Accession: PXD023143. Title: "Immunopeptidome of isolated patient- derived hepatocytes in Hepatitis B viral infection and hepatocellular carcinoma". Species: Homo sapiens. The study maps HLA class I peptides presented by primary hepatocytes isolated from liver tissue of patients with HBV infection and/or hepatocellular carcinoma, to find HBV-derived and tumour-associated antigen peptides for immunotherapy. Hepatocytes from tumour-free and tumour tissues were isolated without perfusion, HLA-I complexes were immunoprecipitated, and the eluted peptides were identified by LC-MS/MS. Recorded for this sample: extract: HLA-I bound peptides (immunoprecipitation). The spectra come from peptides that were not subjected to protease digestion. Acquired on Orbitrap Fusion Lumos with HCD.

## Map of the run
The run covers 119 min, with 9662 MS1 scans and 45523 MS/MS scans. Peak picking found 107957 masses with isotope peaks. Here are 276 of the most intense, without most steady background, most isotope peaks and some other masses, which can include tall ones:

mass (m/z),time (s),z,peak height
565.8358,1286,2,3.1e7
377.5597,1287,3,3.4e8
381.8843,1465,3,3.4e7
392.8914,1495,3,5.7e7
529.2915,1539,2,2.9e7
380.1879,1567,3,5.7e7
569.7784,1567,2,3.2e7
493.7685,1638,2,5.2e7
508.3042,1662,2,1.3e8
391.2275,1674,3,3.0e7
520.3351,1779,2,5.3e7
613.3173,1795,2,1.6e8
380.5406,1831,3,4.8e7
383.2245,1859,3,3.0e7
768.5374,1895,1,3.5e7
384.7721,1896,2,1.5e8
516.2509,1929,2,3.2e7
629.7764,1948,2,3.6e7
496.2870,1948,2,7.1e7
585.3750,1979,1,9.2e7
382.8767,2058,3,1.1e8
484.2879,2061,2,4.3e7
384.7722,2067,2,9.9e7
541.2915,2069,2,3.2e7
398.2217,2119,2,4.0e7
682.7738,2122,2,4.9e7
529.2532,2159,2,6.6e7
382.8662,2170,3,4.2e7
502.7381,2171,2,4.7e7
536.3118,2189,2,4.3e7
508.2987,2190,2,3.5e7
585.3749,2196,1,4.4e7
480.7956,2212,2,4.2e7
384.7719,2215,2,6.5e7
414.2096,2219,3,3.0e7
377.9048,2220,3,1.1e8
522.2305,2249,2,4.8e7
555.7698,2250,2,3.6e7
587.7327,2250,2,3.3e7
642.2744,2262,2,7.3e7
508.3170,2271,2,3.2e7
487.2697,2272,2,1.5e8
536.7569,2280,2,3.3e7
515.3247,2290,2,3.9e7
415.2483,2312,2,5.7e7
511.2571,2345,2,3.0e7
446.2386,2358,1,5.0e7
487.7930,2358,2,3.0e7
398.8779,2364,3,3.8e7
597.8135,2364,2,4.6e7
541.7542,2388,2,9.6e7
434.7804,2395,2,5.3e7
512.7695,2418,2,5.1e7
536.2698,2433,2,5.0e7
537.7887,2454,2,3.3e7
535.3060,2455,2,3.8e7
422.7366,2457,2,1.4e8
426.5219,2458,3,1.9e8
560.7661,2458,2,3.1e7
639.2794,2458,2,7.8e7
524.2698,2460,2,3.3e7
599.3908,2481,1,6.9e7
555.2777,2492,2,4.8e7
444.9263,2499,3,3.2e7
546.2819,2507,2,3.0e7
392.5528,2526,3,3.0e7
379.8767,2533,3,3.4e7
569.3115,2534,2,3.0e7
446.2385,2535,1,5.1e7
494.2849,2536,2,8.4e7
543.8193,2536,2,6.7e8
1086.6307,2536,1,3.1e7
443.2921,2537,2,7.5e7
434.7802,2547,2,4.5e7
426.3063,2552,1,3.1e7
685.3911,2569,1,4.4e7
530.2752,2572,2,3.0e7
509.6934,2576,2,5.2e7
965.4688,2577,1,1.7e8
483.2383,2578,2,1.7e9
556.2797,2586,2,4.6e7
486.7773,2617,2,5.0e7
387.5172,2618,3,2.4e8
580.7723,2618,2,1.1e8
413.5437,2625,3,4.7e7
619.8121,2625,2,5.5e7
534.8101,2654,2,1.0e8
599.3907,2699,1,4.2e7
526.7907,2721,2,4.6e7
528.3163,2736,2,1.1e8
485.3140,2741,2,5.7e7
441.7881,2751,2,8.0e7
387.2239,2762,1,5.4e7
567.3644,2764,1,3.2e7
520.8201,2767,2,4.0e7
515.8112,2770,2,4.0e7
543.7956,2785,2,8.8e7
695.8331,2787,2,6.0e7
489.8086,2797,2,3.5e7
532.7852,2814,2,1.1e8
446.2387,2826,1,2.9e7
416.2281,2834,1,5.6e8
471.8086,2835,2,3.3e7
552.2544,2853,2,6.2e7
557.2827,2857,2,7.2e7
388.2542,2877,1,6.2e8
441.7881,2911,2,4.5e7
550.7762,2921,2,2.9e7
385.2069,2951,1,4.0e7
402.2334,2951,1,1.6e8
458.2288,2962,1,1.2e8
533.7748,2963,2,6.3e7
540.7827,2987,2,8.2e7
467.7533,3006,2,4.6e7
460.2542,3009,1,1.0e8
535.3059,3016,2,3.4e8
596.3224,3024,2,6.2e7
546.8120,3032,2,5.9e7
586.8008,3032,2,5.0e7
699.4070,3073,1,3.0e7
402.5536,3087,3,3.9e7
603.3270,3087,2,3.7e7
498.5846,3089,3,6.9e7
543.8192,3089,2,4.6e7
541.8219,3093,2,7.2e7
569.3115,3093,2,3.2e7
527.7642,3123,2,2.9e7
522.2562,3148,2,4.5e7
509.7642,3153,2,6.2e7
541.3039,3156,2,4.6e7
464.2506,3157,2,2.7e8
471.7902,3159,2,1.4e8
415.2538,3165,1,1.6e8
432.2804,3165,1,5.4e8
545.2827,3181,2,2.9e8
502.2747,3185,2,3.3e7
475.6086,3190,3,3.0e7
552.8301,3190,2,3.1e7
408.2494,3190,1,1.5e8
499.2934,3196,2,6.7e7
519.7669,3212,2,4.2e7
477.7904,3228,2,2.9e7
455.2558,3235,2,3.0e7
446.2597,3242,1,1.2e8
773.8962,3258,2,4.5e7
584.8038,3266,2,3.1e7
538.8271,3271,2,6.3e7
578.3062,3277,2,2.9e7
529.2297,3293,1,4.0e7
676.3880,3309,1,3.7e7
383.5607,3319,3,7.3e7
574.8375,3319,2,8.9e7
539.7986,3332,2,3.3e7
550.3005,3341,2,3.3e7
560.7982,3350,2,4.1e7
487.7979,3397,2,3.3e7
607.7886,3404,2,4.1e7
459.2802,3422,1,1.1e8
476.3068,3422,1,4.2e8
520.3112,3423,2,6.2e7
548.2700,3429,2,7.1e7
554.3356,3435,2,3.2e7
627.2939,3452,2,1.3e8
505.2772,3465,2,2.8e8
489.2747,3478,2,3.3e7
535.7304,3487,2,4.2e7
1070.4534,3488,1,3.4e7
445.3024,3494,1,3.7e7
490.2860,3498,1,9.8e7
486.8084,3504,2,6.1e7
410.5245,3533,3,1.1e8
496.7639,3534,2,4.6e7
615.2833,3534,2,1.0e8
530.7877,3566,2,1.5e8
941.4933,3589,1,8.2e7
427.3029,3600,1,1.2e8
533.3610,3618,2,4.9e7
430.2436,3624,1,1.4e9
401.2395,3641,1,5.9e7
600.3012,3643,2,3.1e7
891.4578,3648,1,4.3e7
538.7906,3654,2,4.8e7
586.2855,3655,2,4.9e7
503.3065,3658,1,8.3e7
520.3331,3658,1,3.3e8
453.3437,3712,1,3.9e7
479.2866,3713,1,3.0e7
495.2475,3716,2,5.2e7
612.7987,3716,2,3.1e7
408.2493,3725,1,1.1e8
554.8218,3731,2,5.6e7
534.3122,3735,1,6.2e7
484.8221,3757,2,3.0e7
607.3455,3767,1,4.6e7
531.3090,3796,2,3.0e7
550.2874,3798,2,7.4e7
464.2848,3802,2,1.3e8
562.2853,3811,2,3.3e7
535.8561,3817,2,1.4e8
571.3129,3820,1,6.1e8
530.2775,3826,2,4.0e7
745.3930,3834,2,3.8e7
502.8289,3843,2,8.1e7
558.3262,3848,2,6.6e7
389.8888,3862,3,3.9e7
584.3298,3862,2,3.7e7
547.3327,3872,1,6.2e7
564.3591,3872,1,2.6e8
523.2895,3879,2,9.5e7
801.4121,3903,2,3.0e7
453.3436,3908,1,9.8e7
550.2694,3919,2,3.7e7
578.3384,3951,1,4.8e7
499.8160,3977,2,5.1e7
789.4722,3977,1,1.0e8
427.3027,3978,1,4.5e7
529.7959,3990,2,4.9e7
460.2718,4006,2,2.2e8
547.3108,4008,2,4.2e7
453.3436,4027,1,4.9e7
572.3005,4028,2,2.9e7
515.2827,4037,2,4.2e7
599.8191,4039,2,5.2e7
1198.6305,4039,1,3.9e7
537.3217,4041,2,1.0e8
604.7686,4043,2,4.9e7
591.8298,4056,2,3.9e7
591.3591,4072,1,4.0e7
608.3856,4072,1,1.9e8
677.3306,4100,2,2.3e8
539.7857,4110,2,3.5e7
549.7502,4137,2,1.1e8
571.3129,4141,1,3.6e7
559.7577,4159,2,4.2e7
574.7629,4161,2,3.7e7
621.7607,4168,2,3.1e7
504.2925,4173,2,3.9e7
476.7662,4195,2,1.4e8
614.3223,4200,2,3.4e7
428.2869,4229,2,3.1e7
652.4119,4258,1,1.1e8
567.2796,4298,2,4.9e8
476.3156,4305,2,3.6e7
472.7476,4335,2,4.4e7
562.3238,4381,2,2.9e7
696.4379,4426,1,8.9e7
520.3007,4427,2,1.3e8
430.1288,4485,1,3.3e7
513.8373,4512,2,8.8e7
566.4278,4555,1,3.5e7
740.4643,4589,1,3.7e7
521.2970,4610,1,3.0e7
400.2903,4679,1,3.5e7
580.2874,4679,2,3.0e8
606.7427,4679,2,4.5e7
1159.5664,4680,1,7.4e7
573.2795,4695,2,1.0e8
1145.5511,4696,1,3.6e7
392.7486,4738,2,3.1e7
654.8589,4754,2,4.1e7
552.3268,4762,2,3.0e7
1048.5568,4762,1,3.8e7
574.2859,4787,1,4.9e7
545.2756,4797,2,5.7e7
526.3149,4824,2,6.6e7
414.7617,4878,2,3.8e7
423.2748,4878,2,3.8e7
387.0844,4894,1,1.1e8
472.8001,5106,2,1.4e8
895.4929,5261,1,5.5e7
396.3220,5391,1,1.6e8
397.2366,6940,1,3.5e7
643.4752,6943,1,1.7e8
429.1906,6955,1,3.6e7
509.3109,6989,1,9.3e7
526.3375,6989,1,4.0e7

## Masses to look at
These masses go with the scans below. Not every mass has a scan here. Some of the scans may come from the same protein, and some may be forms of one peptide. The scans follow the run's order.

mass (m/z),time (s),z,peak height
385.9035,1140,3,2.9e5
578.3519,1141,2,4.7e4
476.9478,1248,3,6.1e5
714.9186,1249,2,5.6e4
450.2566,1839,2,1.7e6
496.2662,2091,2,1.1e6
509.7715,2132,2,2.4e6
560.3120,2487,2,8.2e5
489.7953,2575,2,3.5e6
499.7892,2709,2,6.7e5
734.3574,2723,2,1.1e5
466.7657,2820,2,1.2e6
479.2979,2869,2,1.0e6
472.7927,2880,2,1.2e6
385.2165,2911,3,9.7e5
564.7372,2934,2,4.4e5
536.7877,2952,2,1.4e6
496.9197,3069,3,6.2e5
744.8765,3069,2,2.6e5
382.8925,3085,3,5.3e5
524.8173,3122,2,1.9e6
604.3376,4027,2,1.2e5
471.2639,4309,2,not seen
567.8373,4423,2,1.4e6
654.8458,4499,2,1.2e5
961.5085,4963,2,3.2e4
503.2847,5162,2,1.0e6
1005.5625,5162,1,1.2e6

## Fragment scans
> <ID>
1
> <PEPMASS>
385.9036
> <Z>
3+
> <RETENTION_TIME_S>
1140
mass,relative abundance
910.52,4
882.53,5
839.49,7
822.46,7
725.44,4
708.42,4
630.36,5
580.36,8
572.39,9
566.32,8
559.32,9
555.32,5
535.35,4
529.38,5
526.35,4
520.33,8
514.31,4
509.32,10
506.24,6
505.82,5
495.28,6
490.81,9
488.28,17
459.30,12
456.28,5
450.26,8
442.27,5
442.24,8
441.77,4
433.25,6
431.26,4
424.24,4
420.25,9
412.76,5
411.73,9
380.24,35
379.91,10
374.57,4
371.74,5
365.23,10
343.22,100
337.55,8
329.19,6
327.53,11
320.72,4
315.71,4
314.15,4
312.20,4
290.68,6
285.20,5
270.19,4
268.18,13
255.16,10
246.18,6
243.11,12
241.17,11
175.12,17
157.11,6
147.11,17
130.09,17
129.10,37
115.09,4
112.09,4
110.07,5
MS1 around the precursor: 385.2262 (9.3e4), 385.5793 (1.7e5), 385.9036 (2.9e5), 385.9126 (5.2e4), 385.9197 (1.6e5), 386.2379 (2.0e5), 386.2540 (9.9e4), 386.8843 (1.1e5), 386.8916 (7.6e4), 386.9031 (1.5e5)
Leading candidate: KRLQAAGNAVK, probability 99%
Protein: Talin-1 (TLN1, Q9Y490)
Interpreted peaks:
- y1, 147.11
- y2, 246.18
- y4, 431.26
- y5, 488.28
- y6, 559.32
- y7, 630.36
- y10(2+), 514.31
- b4, 526.35
- b7, 725.44
- b8, 839.49
- b8(2+), 420.25
- b9, 910.52
- y1-H2O, 129.10
- y1-NH3, 130.09
- b2-NH3, 268.18
- b4-NH3, 509.32
- b4-NH3(2+), 255.16
- b5-NH3, 580.36
- b5-NH3(2+), 290.68
- b7-NH3, 708.42
- b8-NH3, 822.46
- b8-NH3(2+), 411.73
- a9, 882.53
- int AGN, 243.11
- int AAGN, 314.15
- imm. R-NH3, 112.09

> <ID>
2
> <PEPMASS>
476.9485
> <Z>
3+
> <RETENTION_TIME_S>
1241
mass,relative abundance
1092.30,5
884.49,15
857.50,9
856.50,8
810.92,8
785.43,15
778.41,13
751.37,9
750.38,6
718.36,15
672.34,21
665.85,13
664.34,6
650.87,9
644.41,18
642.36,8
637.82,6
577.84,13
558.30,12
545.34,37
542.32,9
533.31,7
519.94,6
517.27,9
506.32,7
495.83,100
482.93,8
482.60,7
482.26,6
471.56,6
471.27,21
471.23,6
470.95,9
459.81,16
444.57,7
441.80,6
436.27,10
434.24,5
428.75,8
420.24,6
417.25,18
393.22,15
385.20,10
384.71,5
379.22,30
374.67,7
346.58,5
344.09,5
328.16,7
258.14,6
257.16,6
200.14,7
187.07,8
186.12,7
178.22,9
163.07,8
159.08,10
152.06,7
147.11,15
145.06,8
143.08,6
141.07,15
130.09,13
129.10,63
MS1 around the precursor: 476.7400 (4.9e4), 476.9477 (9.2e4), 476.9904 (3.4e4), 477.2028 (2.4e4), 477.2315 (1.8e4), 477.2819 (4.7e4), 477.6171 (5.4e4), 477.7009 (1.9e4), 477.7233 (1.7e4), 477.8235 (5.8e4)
Leading candidate: KRASDNLVKAAQK, probability 99%
Protein: Talin-1 (TLN1, Q9Y490)
Interpreted peaks:
- y1, 147.11
- y4, 417.25
- y5, 545.34
- y6, 644.41
- y8(2+), 436.27
- y12(2+), 650.87
- b5, 558.30
- b6, 672.34
- b7, 785.43
- b7(2+), 393.22
- b8, 884.49
- b10(2+), 542.32
- b11(2+), 577.84
- y1-H2O, 129.10
- y1-NH3, 130.09
- y2-H2O, 257.16
- y2-NH3, 258.14
- y12-NH3(2+), 642.36
- b6-NH3(2+), 328.16
- b7-NH3(2+), 384.71
- b8-NH3(2+), 434.24
- b10-H2O(2+), 533.31
- a8, 856.50
- precursor-H2O(3+), 470.95
- precursor-NH3(3+), 471.27
- a8 M+1, 857.50

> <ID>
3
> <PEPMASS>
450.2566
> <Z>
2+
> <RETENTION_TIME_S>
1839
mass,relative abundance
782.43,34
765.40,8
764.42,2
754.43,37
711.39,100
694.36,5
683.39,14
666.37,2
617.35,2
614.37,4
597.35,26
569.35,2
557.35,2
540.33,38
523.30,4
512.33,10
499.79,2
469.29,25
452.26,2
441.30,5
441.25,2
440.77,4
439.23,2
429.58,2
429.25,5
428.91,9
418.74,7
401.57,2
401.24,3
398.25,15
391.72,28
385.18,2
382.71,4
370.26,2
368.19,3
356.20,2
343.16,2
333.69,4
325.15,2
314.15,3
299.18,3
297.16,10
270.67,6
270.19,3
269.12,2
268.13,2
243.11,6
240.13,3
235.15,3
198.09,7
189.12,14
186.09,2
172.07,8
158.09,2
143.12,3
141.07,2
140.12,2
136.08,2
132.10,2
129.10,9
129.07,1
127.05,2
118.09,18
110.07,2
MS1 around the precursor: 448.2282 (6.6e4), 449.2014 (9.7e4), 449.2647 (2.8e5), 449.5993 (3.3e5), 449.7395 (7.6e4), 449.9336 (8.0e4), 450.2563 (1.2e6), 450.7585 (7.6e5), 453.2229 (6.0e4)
Leading candidate: RLQAAGNAV, probability 99%
Protein: Talin-1 (TLN1, Q9Y490) (or a close relative)
Interpreted peaks:
- y1, 118.09
- y2, 189.12
- b2, 270.19
- b3, 398.25
- b4, 469.29
- b4(2+), 235.15
- b5, 540.33
- b5(2+), 270.67
- b6, 597.35
- b6(2+), 299.18
- b7, 711.39
- b7(2+), 356.20
- b8, 782.43
- b8(2+), 391.72
- y4-NH3, 343.16
- b4-NH3, 452.26
- b5-NH3, 523.30
- b7-NH3, 694.36
- b8-H2O, 764.42
- b8-NH3, 765.40
- b8-H2O(2+), 382.71
- a3, 370.26
- a5, 512.33
- a6, 569.35
- a7, 683.39
- a8, 754.43
- precursor-H2O(2+), 441.25
- int AG, 129.07
- int NA-CO, 158.09
- int GN, 172.07
- int NA, 186.09
- int AGN, 243.11
- int AAGN, 314.15

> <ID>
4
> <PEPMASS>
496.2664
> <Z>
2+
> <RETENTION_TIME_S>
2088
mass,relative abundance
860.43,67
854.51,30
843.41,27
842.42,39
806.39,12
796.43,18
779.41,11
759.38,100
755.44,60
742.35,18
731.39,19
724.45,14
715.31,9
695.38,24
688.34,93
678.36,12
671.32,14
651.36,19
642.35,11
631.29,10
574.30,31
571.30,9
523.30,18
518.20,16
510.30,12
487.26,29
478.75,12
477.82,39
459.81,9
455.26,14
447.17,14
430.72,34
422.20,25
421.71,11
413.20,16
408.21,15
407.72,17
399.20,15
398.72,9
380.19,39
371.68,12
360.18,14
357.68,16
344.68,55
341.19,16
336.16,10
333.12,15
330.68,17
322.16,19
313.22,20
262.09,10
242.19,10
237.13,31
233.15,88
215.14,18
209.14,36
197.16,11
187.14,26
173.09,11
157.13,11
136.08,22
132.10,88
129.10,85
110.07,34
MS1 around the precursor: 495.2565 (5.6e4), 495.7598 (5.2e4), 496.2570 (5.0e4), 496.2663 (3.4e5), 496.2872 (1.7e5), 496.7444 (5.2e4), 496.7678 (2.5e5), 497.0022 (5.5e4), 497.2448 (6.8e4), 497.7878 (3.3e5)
Leading candidate: KLANM(ox)NATI, probability 99%
Protein: Ferroportin (SLC40A1, Q9NP59)
Interpreted peaks:
- y1, 132.10
- y2, 233.15
- b2, 242.19
- b3, 313.22
- b5, 574.30
- b6, 688.34
- b6(2+), 344.68
- b7, 759.38
- b7(2+), 380.19
- b8, 860.43
- b8(2+), 430.72
- y2-H2O, 215.14
- b5-CH4SO, 510.30
- b6-NH3, 671.32
- b6-NH3(2+), 336.16
- b7-CH4SO, 695.38
- b7-NH3, 742.35
- b7-NH3(2+), 371.68
- b8-CH4SO, 796.43
- b8-H2O, 842.42
- b8-NH3, 843.41
- b8-H2O(2+), 421.71
- b8-NH3(2+), 422.20
- a7, 731.39
- precursor-H2O(2+), 487.26
- int AT, 173.09
- int NM(ox), 262.09
- int ANM(ox), 333.12
- int ANM(ox)N, 447.17

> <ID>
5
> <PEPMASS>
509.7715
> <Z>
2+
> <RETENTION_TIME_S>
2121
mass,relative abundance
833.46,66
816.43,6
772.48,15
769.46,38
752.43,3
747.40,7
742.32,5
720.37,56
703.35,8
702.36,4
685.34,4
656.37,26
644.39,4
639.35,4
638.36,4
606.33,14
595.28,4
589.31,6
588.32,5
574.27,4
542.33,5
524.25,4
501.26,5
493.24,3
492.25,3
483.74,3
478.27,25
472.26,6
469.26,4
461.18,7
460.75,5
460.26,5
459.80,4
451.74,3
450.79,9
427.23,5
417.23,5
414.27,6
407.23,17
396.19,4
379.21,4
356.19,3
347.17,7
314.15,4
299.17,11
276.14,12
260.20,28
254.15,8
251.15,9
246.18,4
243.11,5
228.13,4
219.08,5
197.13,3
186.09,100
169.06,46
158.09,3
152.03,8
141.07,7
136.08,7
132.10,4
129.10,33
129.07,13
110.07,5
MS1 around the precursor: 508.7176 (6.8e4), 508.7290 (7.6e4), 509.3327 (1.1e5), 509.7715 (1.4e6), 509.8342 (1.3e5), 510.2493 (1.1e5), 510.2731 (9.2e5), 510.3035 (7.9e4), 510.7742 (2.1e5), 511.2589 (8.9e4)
Leading candidate: GQLNQAM(ox)KI, probability 99%
Protein: Signal recognition particle subunit SRP72 (SRP72, O76094)
Interpreted peaks:
- y1, 132.10
- y2, 260.20
- y3, 407.23
- y4, 478.27
- y5, 606.33
- y6, 720.37
- y7, 833.46
- y7(2+), 417.23
- b2, 186.09
- b3, 299.17
- y4-CH4SO, 414.27
- y4-H2O, 460.26
- y5-CH4SO, 542.33
- y5-NH3, 589.31
- y6-CH4SO, 656.37
- y6-NH3, 703.35
- y7-CH4SO, 769.46
- y7-NH3, 816.43
- b2-NH3, 169.06
- b4-NH3, 396.19
- b5-NH3, 524.25
- b6-NH3, 595.28
- b7-NH3, 742.32
- a2, 158.09
- precursor-NH3(2+), 501.26
- int AM(ox), 219.08
- int LN, 228.13
- int NQ, 243.11
- int M(ox)K, 276.14
- int NQA, 314.15
- int AM(ox)K, 347.17
- int QLN, 356.19
- int LNQA, 427.23
- int NQAM(ox), 461.18

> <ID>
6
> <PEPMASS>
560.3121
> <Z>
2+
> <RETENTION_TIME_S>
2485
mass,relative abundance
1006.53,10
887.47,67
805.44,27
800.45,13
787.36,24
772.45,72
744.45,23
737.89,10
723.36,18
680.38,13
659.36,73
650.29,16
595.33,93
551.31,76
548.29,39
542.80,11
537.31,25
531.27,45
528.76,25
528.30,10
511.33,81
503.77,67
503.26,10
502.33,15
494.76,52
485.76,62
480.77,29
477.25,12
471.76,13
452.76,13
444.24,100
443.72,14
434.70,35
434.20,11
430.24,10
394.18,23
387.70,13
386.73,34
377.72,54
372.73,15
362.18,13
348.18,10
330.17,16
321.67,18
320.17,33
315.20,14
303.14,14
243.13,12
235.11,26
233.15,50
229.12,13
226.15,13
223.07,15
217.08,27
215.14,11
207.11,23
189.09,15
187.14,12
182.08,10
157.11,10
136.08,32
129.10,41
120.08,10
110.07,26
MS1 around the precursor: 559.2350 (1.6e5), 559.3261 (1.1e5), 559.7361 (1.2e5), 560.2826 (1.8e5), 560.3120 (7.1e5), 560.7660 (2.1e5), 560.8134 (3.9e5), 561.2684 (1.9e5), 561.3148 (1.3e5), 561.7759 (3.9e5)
Leading candidate: RYPNKLDTI, probability 99%
Protein: Lysophosphatidylcholine acyltransferase 1 (LPCAT1, Q8NF37)
Interpreted peaks:
- y2, 233.15
- y3, 348.18
- y7, 800.45
- b2, 320.17
- b4, 531.27
- b5, 659.36
- b6, 772.45
- b6(2+), 386.73
- b7, 887.47
- b7(2+), 444.24
- b8(2+), 494.76
- y2-H2O, 215.14
- y3-H2O, 330.17
- b2-NH3, 303.14
- b5-NH3(2+), 321.67
- b6-H2O(2+), 377.72
- b8-H2O(2+), 485.76
- a6, 744.45
- precursor-H2O(2+), 551.31
- int DT-CO, 189.09
- int DT, 217.08
- int LD, 229.12
- int YPNK, 503.26
- imm. Y, 136.08

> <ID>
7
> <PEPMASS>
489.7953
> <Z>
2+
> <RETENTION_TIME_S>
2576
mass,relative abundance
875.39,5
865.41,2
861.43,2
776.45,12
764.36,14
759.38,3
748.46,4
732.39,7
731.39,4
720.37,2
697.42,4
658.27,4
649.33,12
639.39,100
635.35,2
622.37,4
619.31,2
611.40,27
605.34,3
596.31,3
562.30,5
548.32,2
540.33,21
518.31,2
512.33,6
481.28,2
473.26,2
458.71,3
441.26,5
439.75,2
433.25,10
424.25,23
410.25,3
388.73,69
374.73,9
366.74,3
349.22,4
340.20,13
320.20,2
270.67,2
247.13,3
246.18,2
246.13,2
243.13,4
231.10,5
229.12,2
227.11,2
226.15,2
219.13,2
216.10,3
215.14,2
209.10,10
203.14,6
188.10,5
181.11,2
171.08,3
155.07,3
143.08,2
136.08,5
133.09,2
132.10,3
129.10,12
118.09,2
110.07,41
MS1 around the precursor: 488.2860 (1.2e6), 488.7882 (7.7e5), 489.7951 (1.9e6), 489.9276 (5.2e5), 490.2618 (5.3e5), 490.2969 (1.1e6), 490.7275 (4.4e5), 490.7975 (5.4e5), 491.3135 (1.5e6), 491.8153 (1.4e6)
Leading candidate: RLGNVVHAI, probability 99%
Protein: Peroxisomal membrane protein 11A (PEX11A, O75192)
Interpreted peaks:
- y1, 132.10
- y2, 203.14
- y3, 340.20
- b4, 441.26
- b5, 540.33
- b5(2+), 270.67
- b6, 639.39
- b6(2+), 320.20
- b7, 776.45
- b7(2+), 388.73
- b8(2+), 424.25
- y6-NH3, 635.35
- b6-NH3, 622.37
- a5, 512.33
- a6, 611.40
- a7, 748.46
- precursor-NH3(2+), 481.28
- int HA-CO, 181.11
- int HA, 209.10
- imm. H, 110.07

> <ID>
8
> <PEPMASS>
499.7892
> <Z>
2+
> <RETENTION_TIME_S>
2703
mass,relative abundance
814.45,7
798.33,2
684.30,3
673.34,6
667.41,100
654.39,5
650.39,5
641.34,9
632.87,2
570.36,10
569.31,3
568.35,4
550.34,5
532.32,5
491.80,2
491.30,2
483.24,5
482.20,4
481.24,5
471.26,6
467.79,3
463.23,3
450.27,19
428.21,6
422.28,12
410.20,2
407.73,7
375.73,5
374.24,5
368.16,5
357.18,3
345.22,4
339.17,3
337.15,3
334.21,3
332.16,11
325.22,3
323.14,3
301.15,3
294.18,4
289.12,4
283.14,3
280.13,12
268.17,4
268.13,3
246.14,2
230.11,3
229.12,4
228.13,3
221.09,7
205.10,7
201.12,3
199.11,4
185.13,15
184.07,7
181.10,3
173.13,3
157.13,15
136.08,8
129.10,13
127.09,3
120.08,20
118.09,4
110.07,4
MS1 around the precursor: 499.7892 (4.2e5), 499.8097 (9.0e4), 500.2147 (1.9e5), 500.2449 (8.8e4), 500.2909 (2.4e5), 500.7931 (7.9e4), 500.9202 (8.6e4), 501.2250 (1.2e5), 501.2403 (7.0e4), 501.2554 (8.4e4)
Leading candidate: ALM(ox)PPVKQV, probability 99%
Protein: Rho GTPase-activating protein 12 (ARHGAP12, Q8IWW6)
Interpreted peaks:
- y1, 118.09
- y2, 246.14
- y3, 374.24
- y5, 570.36
- y6, 667.41
- y6(2+), 334.21
- y7, 814.45
- y7(2+), 407.73
- b2, 185.13
- b3, 332.16
- y2-H2O, 228.13
- y2-NH3, 229.12
- y6-NH3, 650.39
- y7-CH4SO(2+), 375.73
- b3-CH4SO, 268.17
- a2, 157.13
- precursor-CH4SO(2+), 467.79
- int PPV, 294.18
- int PVK, 325.22
- int PPVK, 422.28
- int PPVKQ, 550.34

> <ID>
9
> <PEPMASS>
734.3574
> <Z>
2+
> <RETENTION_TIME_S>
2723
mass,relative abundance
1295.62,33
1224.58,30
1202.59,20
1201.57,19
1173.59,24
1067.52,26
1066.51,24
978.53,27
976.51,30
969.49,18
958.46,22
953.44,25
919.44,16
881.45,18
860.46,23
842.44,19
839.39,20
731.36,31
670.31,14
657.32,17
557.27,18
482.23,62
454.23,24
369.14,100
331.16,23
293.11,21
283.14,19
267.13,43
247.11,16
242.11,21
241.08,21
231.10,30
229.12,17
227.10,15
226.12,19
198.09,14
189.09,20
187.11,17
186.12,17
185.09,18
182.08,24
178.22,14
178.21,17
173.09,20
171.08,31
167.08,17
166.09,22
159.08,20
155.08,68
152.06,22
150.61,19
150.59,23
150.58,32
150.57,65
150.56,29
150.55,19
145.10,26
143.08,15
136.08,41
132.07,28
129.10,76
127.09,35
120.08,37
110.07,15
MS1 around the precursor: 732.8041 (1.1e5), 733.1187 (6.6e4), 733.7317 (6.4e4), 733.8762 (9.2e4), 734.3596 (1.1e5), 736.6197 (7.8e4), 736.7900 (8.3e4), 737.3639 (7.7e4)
Leading candidate: ATAGTLNREGTETF, probability 99%
Protein: Talin-1 (TLN1, Q9Y490)
Interpreted peaks:
- y1, 166.09
- y2, 267.13
- y7, 839.39
- y8, 953.44
- y9, 1066.51
- y11, 1224.58
- y12, 1295.62
- b2, 173.09
- b12, 1201.57
- b2-H2O, 155.08
- b3-H2O, 226.12
- b4-H2O, 283.14
- a2, 145.10
- int TAGT, 331.16
- imm. F, 120.08
- y9 M+1, 1067.52

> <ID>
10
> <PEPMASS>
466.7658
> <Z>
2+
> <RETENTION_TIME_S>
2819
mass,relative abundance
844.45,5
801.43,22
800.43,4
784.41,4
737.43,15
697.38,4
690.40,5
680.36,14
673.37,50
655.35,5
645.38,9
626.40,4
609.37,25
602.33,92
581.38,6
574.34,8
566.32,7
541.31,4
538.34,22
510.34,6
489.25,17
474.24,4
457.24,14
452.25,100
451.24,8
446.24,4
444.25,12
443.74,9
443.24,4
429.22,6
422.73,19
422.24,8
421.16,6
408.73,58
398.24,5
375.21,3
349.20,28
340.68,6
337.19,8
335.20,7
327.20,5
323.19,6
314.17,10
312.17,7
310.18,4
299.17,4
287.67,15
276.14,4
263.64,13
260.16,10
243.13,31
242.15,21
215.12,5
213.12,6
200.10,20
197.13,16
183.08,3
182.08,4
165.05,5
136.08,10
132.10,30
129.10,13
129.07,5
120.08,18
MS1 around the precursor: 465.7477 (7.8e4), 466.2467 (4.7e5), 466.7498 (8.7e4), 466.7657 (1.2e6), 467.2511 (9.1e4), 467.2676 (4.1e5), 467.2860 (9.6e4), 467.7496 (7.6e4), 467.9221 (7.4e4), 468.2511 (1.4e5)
Leading candidate: KM(ox)VGGIAQI, probability 99%
Protein: Talin-1 (TLN1, Q9Y490)
Interpreted peaks:
- y1, 132.10
- y2, 260.16
- b2, 276.14
- b3, 375.21
- b5, 489.25
- b6, 602.33
- b7, 673.37
- b7(2+), 337.19
- b8, 801.43
- y2-H2O, 242.15
- y2-NH3, 243.13
- y3-NH3, 314.17
- b6-CH4SO, 538.34
- b7-CH4SO, 609.37
- b7-H2O, 655.35
- b8-CH4SO, 737.43
- b8-NH3, 784.41
- a6, 574.34
- a7, 645.38
- int GGIA, 299.17
- int VGGI, 327.20

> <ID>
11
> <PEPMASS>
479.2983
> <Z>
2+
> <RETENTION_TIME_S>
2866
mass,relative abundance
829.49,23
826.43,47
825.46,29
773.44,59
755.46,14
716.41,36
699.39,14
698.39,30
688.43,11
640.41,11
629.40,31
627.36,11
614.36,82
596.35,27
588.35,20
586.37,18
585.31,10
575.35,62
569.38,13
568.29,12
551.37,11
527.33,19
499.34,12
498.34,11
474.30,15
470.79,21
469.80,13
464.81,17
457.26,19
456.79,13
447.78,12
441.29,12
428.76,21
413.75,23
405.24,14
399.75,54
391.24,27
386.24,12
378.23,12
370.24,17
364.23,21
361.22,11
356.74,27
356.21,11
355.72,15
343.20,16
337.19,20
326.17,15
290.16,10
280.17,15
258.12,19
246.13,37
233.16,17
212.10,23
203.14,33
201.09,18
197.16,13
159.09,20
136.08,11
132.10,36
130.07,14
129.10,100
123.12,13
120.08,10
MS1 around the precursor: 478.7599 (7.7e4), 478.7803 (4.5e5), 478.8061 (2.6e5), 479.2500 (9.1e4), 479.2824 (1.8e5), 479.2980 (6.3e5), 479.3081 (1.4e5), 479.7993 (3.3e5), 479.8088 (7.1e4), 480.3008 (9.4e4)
Leading candidate: KIQKAWAI, probability 99%
Protein: Exocyst complex component 7 (EXOC7, Q9UPT5)
Interpreted peaks:
- y1, 132.10
- y2, 203.14
- y5, 588.35
- y6, 716.41
- y7, 829.49
- b3, 370.24
- b4, 498.34
- b5, 569.38
- b6, 755.46
- b6(2+), 378.23
- b7(2+), 413.75
- y6-NH3, 699.39
- b5-H2O, 551.37
- b7-NH3(2+), 405.24
- precursor-NH3(2+), 470.79
- int IQKA, 441.29
- int KAWA, 457.26
- imm. W, 159.09

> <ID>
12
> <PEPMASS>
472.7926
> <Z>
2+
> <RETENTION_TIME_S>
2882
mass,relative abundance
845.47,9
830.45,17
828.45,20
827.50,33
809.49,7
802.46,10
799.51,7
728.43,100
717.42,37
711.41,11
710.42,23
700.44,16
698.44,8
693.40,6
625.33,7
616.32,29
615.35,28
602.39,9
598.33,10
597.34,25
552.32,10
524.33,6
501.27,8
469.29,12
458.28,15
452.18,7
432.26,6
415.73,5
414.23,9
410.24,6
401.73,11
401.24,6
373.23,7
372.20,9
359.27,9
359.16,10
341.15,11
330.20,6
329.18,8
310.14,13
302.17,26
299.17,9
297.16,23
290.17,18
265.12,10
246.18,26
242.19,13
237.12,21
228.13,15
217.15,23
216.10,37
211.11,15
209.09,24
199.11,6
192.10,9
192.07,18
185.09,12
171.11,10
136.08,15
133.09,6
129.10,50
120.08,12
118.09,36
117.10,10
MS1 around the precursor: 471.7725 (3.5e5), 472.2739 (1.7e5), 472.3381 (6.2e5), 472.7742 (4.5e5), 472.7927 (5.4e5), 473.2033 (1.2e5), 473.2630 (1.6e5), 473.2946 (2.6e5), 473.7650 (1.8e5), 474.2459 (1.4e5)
Leading candidate: KVAQTSLVV, probability 99%
Protein: Ferroportin (SLC40A1, Q9NP59)
Interpreted peaks:
- y1, 118.09
- y2, 217.15
- y7, 717.42
- b6, 615.35
- b7, 728.43
- b8, 827.50
- b4-NH3, 410.24
- b6-H2O, 597.34
- b6-NH3, 598.33
- b6-H2O(2+), 299.17
- b7-H2O, 710.42
- b8-H2O, 809.49
- a7, 700.44
- a8, 799.51
- int TSL, 302.17
- int TSLV, 401.24

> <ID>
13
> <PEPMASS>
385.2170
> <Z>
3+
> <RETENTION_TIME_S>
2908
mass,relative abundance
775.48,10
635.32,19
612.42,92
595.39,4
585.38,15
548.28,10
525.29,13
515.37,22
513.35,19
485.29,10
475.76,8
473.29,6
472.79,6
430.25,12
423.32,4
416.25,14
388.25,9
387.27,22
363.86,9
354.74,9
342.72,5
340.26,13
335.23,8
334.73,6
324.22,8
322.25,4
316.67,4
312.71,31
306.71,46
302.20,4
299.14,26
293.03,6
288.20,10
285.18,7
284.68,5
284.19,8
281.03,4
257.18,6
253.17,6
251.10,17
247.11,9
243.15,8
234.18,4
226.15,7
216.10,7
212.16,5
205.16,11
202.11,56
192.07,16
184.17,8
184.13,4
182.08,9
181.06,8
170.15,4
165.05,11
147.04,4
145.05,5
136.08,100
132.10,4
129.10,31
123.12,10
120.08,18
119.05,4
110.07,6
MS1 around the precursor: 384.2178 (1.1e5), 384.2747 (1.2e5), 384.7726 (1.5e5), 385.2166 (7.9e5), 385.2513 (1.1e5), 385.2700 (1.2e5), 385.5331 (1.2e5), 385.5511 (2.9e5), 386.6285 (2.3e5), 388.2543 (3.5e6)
Leading candidate: SQYYPKLRV, probability 95%
Protein: Heterochromatin protein 1-binding protein 3 (HP1BP3, Q5SSJ5)
Interpreted peaks:
- y3, 387.27
- y4, 515.37
- y5, 612.42
- y5(2+), 306.71
- y6, 775.48
- y6(2+), 388.25
- b2, 216.10
- y5-NH3, 595.39
- y8-NH3(2+), 525.29
- imm. Y, 136.08

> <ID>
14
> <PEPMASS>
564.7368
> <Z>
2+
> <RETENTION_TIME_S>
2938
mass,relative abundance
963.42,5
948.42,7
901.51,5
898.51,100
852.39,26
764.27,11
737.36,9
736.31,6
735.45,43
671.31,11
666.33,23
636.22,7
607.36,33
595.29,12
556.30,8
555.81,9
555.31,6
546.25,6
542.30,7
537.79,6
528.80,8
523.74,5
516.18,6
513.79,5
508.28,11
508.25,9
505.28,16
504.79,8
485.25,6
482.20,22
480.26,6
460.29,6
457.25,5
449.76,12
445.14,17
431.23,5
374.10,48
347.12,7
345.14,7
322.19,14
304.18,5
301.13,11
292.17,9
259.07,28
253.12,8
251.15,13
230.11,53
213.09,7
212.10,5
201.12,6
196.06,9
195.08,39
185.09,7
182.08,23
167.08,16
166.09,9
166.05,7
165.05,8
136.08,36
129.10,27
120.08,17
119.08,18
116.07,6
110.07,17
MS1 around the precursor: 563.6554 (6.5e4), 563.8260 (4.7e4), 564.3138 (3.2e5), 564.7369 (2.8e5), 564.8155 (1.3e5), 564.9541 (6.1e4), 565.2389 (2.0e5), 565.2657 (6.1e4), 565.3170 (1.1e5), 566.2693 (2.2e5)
Leading candidate: EM(ox)DAALHYY, probability 99%
Protein: Intraflagellar transport protein 140 homolog (IFT140, Q96RY7)
Interpreted peaks:
- y1, 182.08
- y2, 345.14
- y3, 482.20
- y4, 595.29
- y5, 666.33
- y6, 737.36
- y7, 852.39
- b2-CH4SO, 213.09
- b2-H2O, 259.07
- b3-H2O, 374.10
- b4-H2O, 445.14
- b5-H2O, 516.18
- int ALH, 322.19
- int ALHY, 485.25
- imm. H, 110.07
- imm. Y, 136.08
Probable second peptide in the scan: TQYKFRLTA, 2+, precursor 564.31. Ions: b2 230.11, y4 460.29, y5 607.36, y6 735.45, y7 898.51

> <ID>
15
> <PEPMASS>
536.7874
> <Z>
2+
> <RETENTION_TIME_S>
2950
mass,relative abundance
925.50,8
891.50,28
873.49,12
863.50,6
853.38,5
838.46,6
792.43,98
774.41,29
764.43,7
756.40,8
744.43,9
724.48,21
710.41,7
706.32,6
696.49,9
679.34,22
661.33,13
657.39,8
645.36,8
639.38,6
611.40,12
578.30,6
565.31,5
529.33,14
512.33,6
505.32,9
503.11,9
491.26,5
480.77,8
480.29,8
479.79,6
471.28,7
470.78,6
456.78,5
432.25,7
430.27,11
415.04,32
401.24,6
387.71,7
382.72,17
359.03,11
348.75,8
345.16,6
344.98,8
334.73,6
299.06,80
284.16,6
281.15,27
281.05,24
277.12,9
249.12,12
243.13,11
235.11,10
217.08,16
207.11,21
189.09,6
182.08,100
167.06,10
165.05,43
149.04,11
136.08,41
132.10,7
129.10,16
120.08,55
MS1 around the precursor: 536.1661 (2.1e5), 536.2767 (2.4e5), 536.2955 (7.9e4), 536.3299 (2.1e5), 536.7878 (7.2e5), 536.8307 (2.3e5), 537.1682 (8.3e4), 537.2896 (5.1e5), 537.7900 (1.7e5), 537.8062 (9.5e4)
Leading candidate: FSQKSTLVY, probability 99%
Protein: Zinc finger protein 337 (ZNF337, Q9Y3M9)
Interpreted peaks:
- y1, 182.08
- y2, 281.15
- y6, 710.41
- y7, 838.46
- y8, 925.50
- b2, 235.11
- b4, 491.26
- b5, 578.30
- b6, 679.34
- b7, 792.43
- b8, 891.50
- b3-H2O, 345.16
- b6-H2O, 661.33
- b7-H2O, 774.41
- b7-H2O(2+), 387.71
- b8-H2O, 873.49
- a2, 207.11
- a7, 764.43
- a8, 863.50
- int ST, 189.09
- int STLV, 401.24
- int KSTL, 430.27
- imm. F, 120.08
- imm. Y, 136.08

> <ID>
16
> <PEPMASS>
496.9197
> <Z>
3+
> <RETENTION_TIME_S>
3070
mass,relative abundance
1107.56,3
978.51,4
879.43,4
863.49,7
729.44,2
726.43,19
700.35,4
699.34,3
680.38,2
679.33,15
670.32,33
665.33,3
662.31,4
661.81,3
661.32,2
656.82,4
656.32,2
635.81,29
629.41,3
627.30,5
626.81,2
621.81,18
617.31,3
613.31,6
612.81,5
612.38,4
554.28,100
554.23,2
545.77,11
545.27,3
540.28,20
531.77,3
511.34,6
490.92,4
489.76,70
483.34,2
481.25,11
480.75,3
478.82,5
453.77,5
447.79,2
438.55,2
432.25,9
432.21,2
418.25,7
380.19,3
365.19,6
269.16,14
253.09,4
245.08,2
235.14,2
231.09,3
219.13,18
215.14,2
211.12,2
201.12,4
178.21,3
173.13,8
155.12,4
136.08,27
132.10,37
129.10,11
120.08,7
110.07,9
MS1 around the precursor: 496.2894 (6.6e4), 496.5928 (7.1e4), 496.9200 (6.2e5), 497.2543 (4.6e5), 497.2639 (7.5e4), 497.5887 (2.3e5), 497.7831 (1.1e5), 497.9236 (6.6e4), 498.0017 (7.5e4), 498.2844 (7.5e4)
Leading candidate: ARIGITNHDEYSL, probability 99%
Protein: Talin-1 (TLN1, Q9Y490)
Interpreted peaks:
- y1, 132.10
- y2, 219.13
- b5, 511.34
- b6, 612.38
- b7, 726.43
- b8, 863.49
- b8(2+), 432.25
- b9, 978.51
- b9(2+), 489.76
- b10, 1107.56
- b10(2+), 554.28
- b11(2+), 635.81
- b12(2+), 679.33
- y2-H2O, 201.12
- y12-H2O(2+), 700.35
- b2-NH3, 211.12
- b9-H2O(2+), 480.75
- b9-NH3(2+), 481.25
- b10-H2O(2+), 545.27
- b10-NH3(2+), 545.77
- b11-H2O(2+), 626.81
- b11-NH3(2+), 627.30
- b12-H2O(2+), 670.32
- a5, 483.34
- precursor-H2O(3+), 490.92
- int IT, 215.14
- int DE, 245.08
- int HD, 253.09
- imm. H, 110.07
- imm. Y, 136.08

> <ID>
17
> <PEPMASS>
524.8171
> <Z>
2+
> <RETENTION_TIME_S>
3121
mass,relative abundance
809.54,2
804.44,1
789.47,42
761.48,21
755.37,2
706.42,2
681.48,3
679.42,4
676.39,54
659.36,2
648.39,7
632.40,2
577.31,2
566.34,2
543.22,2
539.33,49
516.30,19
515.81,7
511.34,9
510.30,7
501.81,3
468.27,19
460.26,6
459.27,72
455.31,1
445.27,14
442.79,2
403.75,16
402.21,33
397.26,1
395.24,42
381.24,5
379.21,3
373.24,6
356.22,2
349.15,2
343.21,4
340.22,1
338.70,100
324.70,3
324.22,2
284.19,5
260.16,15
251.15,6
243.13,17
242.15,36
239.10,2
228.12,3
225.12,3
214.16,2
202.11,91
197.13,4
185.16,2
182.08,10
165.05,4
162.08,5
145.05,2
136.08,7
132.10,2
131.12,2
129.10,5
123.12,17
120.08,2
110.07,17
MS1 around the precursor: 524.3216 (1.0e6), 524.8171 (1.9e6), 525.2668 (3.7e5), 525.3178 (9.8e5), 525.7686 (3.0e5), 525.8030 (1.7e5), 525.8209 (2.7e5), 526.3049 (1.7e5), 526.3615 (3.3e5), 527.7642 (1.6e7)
Leading candidate: RVSPVHLQI, probability 99%
Protein: Apolipoprotein L3 (APOL3, O95236)
Interpreted peaks:
- y1, 132.10
- y2, 260.16
- y3, 373.24
- y4, 510.30
- y6, 706.42
- b3, 343.21
- b5, 539.33
- b6, 676.39
- b6(2+), 338.70
- b7, 789.47
- b7(2+), 395.24
- b8(2+), 459.27
- y2-H2O, 242.15
- y2-NH3, 243.13
- y3-NH3, 356.22
- b6-NH3, 659.36
- a5, 511.34
- a6, 648.39
- a7, 761.48
- precursor-H2O(2+), 515.81
- precursor-NH3(2+), 516.30
- int PV, 197.13
- int HL, 251.15
- int HLQ, 379.21
- imm. H, 110.07

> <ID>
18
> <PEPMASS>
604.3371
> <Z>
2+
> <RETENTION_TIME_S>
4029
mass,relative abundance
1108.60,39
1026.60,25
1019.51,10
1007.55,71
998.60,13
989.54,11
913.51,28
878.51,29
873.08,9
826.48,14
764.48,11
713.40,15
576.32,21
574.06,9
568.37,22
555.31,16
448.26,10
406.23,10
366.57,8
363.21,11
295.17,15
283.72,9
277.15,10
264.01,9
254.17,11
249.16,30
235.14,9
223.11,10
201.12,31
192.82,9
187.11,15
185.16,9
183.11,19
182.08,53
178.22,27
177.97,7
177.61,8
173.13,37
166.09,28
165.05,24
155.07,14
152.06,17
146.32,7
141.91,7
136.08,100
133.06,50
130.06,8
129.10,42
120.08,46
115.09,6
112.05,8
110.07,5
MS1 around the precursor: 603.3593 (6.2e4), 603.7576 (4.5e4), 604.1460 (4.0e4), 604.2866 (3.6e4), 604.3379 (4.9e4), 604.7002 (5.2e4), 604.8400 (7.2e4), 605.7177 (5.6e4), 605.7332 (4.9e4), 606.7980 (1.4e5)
Leading candidate: VTENLRLSLY, probability 99%
Protein: Intraflagellar transport protein 140 homolog (IFT140, Q96RY7)
Interpreted peaks:
- y1, 182.08
- y2, 295.17
- y7, 878.51
- y8, 1007.55
- y9, 1108.60
- b2, 201.12
- b6, 713.40
- b7, 826.48
- b8, 913.51
- b9, 1026.60
- y2-H2O, 277.15
- y8-H2O, 989.54
- b2-H2O, 183.11
- b8-H2O(2+), 448.26
- a2, 173.13
- a9, 998.60
- imm. Y, 136.08

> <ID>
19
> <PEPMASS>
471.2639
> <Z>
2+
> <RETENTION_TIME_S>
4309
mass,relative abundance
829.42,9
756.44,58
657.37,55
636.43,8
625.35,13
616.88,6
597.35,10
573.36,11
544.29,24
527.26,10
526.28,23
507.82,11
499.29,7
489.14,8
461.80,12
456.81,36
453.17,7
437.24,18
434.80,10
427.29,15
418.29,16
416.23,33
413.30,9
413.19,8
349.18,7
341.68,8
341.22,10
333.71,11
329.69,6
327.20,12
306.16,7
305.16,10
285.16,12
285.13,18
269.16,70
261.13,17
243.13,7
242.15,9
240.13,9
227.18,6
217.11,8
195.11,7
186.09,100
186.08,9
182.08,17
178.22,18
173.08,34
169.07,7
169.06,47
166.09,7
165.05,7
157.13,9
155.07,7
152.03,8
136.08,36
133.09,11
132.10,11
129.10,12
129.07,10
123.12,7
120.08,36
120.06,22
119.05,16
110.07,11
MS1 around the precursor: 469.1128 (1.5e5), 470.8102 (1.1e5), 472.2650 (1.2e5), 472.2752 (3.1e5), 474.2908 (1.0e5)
Leading candidate: GQVLQFHL, probability 99%
Protein: Lysine-specific histone demethylase 2 (KDM1B, Q8NB78)
Interpreted peaks:
- y1, 132.10
- y2, 269.16
- y3, 416.23
- y4, 544.29
- y5, 657.37
- y6, 756.44
- b2, 186.09
- b3, 285.16
- y4-H2O, 526.28
- y4-NH3, 527.26
- b2-NH3, 169.06
- int LQ, 242.15
- int FH, 285.13
- int QVL, 341.22
- int QFH, 413.19
- imm. H, 110.07
- imm. F, 120.08

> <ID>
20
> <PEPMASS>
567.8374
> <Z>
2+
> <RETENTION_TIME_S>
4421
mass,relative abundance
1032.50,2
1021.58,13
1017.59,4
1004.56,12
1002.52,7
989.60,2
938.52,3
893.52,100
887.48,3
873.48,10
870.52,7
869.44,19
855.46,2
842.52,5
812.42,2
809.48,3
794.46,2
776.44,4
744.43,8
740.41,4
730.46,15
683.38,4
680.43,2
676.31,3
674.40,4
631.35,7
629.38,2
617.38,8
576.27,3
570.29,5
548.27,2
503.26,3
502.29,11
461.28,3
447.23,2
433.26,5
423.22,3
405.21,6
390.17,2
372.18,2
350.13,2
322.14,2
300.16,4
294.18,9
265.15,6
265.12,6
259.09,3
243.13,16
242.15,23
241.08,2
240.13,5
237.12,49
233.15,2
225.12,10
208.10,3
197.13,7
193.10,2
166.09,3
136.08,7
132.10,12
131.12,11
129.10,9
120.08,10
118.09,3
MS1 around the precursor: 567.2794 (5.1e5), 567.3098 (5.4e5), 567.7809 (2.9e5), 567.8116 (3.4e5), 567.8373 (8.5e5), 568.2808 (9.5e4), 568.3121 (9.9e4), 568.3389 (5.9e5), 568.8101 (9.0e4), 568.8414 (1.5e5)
Leading candidate: IQYIRPVFV, probability 99%
Protein: Lysophosphatidylcholine acyltransferase 1 (LPCAT1, Q8NF37)
Interpreted peaks:
- y1, 118.09
- y2, 265.15
- y4, 461.28
- y5, 617.38
- y6, 730.46
- y7, 893.52
- y8, 1021.58
- b2, 242.15
- b3, 405.21
- b5, 674.40
- b7, 870.52
- b8, 1017.59
- y8-NH3, 1004.56
- b2-NH3, 225.12
- a7, 842.52
- a8, 989.60
- int PV, 197.13
- int YIR, 433.26
- imm. F, 120.08
- imm. Y, 136.08

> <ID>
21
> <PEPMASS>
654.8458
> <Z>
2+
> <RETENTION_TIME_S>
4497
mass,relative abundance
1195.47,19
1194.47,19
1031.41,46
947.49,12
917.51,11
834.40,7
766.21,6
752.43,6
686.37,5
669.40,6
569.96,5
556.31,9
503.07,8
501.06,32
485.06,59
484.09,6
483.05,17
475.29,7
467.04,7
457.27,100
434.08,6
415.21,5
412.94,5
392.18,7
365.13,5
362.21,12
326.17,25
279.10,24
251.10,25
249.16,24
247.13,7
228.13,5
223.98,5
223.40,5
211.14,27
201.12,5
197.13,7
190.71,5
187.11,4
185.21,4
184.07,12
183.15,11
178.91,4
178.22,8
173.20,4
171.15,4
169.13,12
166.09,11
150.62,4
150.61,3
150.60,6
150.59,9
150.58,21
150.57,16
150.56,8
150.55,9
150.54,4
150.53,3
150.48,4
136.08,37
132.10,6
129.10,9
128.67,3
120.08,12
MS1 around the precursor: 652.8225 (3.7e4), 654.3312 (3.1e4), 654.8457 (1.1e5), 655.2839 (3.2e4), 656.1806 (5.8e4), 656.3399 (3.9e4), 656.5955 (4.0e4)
Leading candidate: DYIAEKNLPVF, probability 99%
Protein: Exocyst complex component 7 (EXOC7, Q9UPT5)
Interpreted peaks:
- y1, 166.09
- y3, 362.21
- y4, 475.29
- y8, 917.51
- b2, 279.10
- b3, 392.18
- b7, 834.40
- b8, 947.49
- a2, 251.10
- imm. F, 120.08
- imm. Y, 136.08

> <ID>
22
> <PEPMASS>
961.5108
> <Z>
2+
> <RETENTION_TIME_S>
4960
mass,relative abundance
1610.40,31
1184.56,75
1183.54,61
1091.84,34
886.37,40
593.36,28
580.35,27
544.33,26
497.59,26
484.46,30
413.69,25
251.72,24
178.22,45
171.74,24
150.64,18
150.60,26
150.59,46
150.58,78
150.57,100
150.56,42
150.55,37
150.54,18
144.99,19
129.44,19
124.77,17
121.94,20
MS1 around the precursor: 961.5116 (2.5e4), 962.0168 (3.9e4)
Leading candidate: unidentified

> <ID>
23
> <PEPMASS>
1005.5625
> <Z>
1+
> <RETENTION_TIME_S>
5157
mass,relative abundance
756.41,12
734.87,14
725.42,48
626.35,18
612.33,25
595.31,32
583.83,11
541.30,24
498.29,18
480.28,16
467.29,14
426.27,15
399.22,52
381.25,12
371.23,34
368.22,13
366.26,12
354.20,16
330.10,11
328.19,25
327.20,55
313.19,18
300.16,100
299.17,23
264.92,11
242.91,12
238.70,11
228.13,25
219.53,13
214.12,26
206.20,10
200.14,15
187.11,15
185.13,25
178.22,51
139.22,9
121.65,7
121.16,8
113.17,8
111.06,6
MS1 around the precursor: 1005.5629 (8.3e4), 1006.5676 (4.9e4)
Leading candidate: ALDVVNLVY, probability 99%
Protein: Apolipoprotein L3 (APOL3, O95236)
Interpreted peaks:
- b2, 185.13
- b3, 300.16
- b4, 399.22
- b5, 498.29
- b6, 612.33
- b7, 725.42
- b5-H2O, 480.28
- b6-NH3, 595.31
- a4, 371.23
- int VVN, 313.19
- int VNL, 327.20
- int LDV, 328.19
- int VVNL, 426.27

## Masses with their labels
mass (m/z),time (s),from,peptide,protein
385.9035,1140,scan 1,KRLQAAGNAVK,TLN1
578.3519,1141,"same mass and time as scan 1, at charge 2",KRLQAAGNAVK,TLN1
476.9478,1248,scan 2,KRASDNLVKAAQK,TLN1
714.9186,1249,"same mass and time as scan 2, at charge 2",KRASDNLVKAAQK,TLN1
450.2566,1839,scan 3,RLQAAGNAV,TLN1 (or a close relative)
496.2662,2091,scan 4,KLANM(ox)NATI,SLC40A1
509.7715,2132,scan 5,GQLNQAM(ox)KI,SRP72
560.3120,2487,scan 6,RYPNKLDTI,LPCAT1
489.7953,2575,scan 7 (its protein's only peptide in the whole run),RLGNVVHAI,PEX11A (rests on one peptide)
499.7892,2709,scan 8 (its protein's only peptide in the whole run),ALM(ox)PPVKQV,ARHGAP12 (rests on one peptide)
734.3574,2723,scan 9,ATAGTLNREGTETF,TLN1
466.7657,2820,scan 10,KM(ox)VGGIAQI,TLN1
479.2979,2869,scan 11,KIQKAWAI,EXOC7
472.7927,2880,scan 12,KVAQTSLVV,SLC40A1
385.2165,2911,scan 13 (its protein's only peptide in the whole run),SQYYPKLRV,HP1BP3 (rests on one peptide)
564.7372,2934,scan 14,EM(ox)DAALHYY,IFT140
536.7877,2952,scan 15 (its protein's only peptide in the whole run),FSQKSTLVY,ZNF337 (rests on one peptide)
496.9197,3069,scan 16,ARIGITNHDEYSL,TLN1
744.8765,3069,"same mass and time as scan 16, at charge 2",ARIGITNHDEYSL,TLN1
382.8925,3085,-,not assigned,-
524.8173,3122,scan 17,RVSPVHLQI,APOL3
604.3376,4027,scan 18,VTENLRLSLY,IFT140
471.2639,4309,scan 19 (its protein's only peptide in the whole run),GQVLQFHL,KDM1B (rests on one peptide)
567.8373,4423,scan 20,IQYIRPVFV,LPCAT1
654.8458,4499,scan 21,DYIAEKNLPVF,EXOC7
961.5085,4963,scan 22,not assigned,-
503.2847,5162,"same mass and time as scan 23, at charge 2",ALDVVNLVY,APOL3
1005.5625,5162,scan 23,ALDVVNLVY,APOL3

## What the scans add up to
- Scans 1, 2, 3, 9, 10 and 16: 6 peptides of Talin-1 (TLN1, Q9Y490). These scans cover residues 117-129, 1999-2012, 2454-2476 and 2493-2501 of its 2541 residues. 1 of the peptides could also come from a close relative.
- Scans 4 and 12: 2 peptides of Ferroportin (SLC40A1, Q9NP59). These scans cover residues 90-98 and 169-177 of its 571 residues.
- Scans 6 and 20: 2 peptides of Lysophosphatidylcholine acyltransferase 1 (LPCAT1, Q8NF37). These scans cover residues 167-175 and 237-245 of its 534 residues.
- Scans 11 and 21: 2 peptides of Exocyst complex component 7 (EXOC7, Q9UPT5). These scans cover residues 628-638 and 668-675 of its 735 residues.
- Scans 14 and 18: 2 peptides of Intraflagellar transport protein 140 homolog (IFT140, Q96RY7). These scans cover residues 248-257 and 970-978 of its 1462 residues.
- Scans 17 and 23: 2 peptides of Apolipoprotein L3 (APOL3, O95236). These scans cover residues 90-98 and 350-358 of its 402 residues.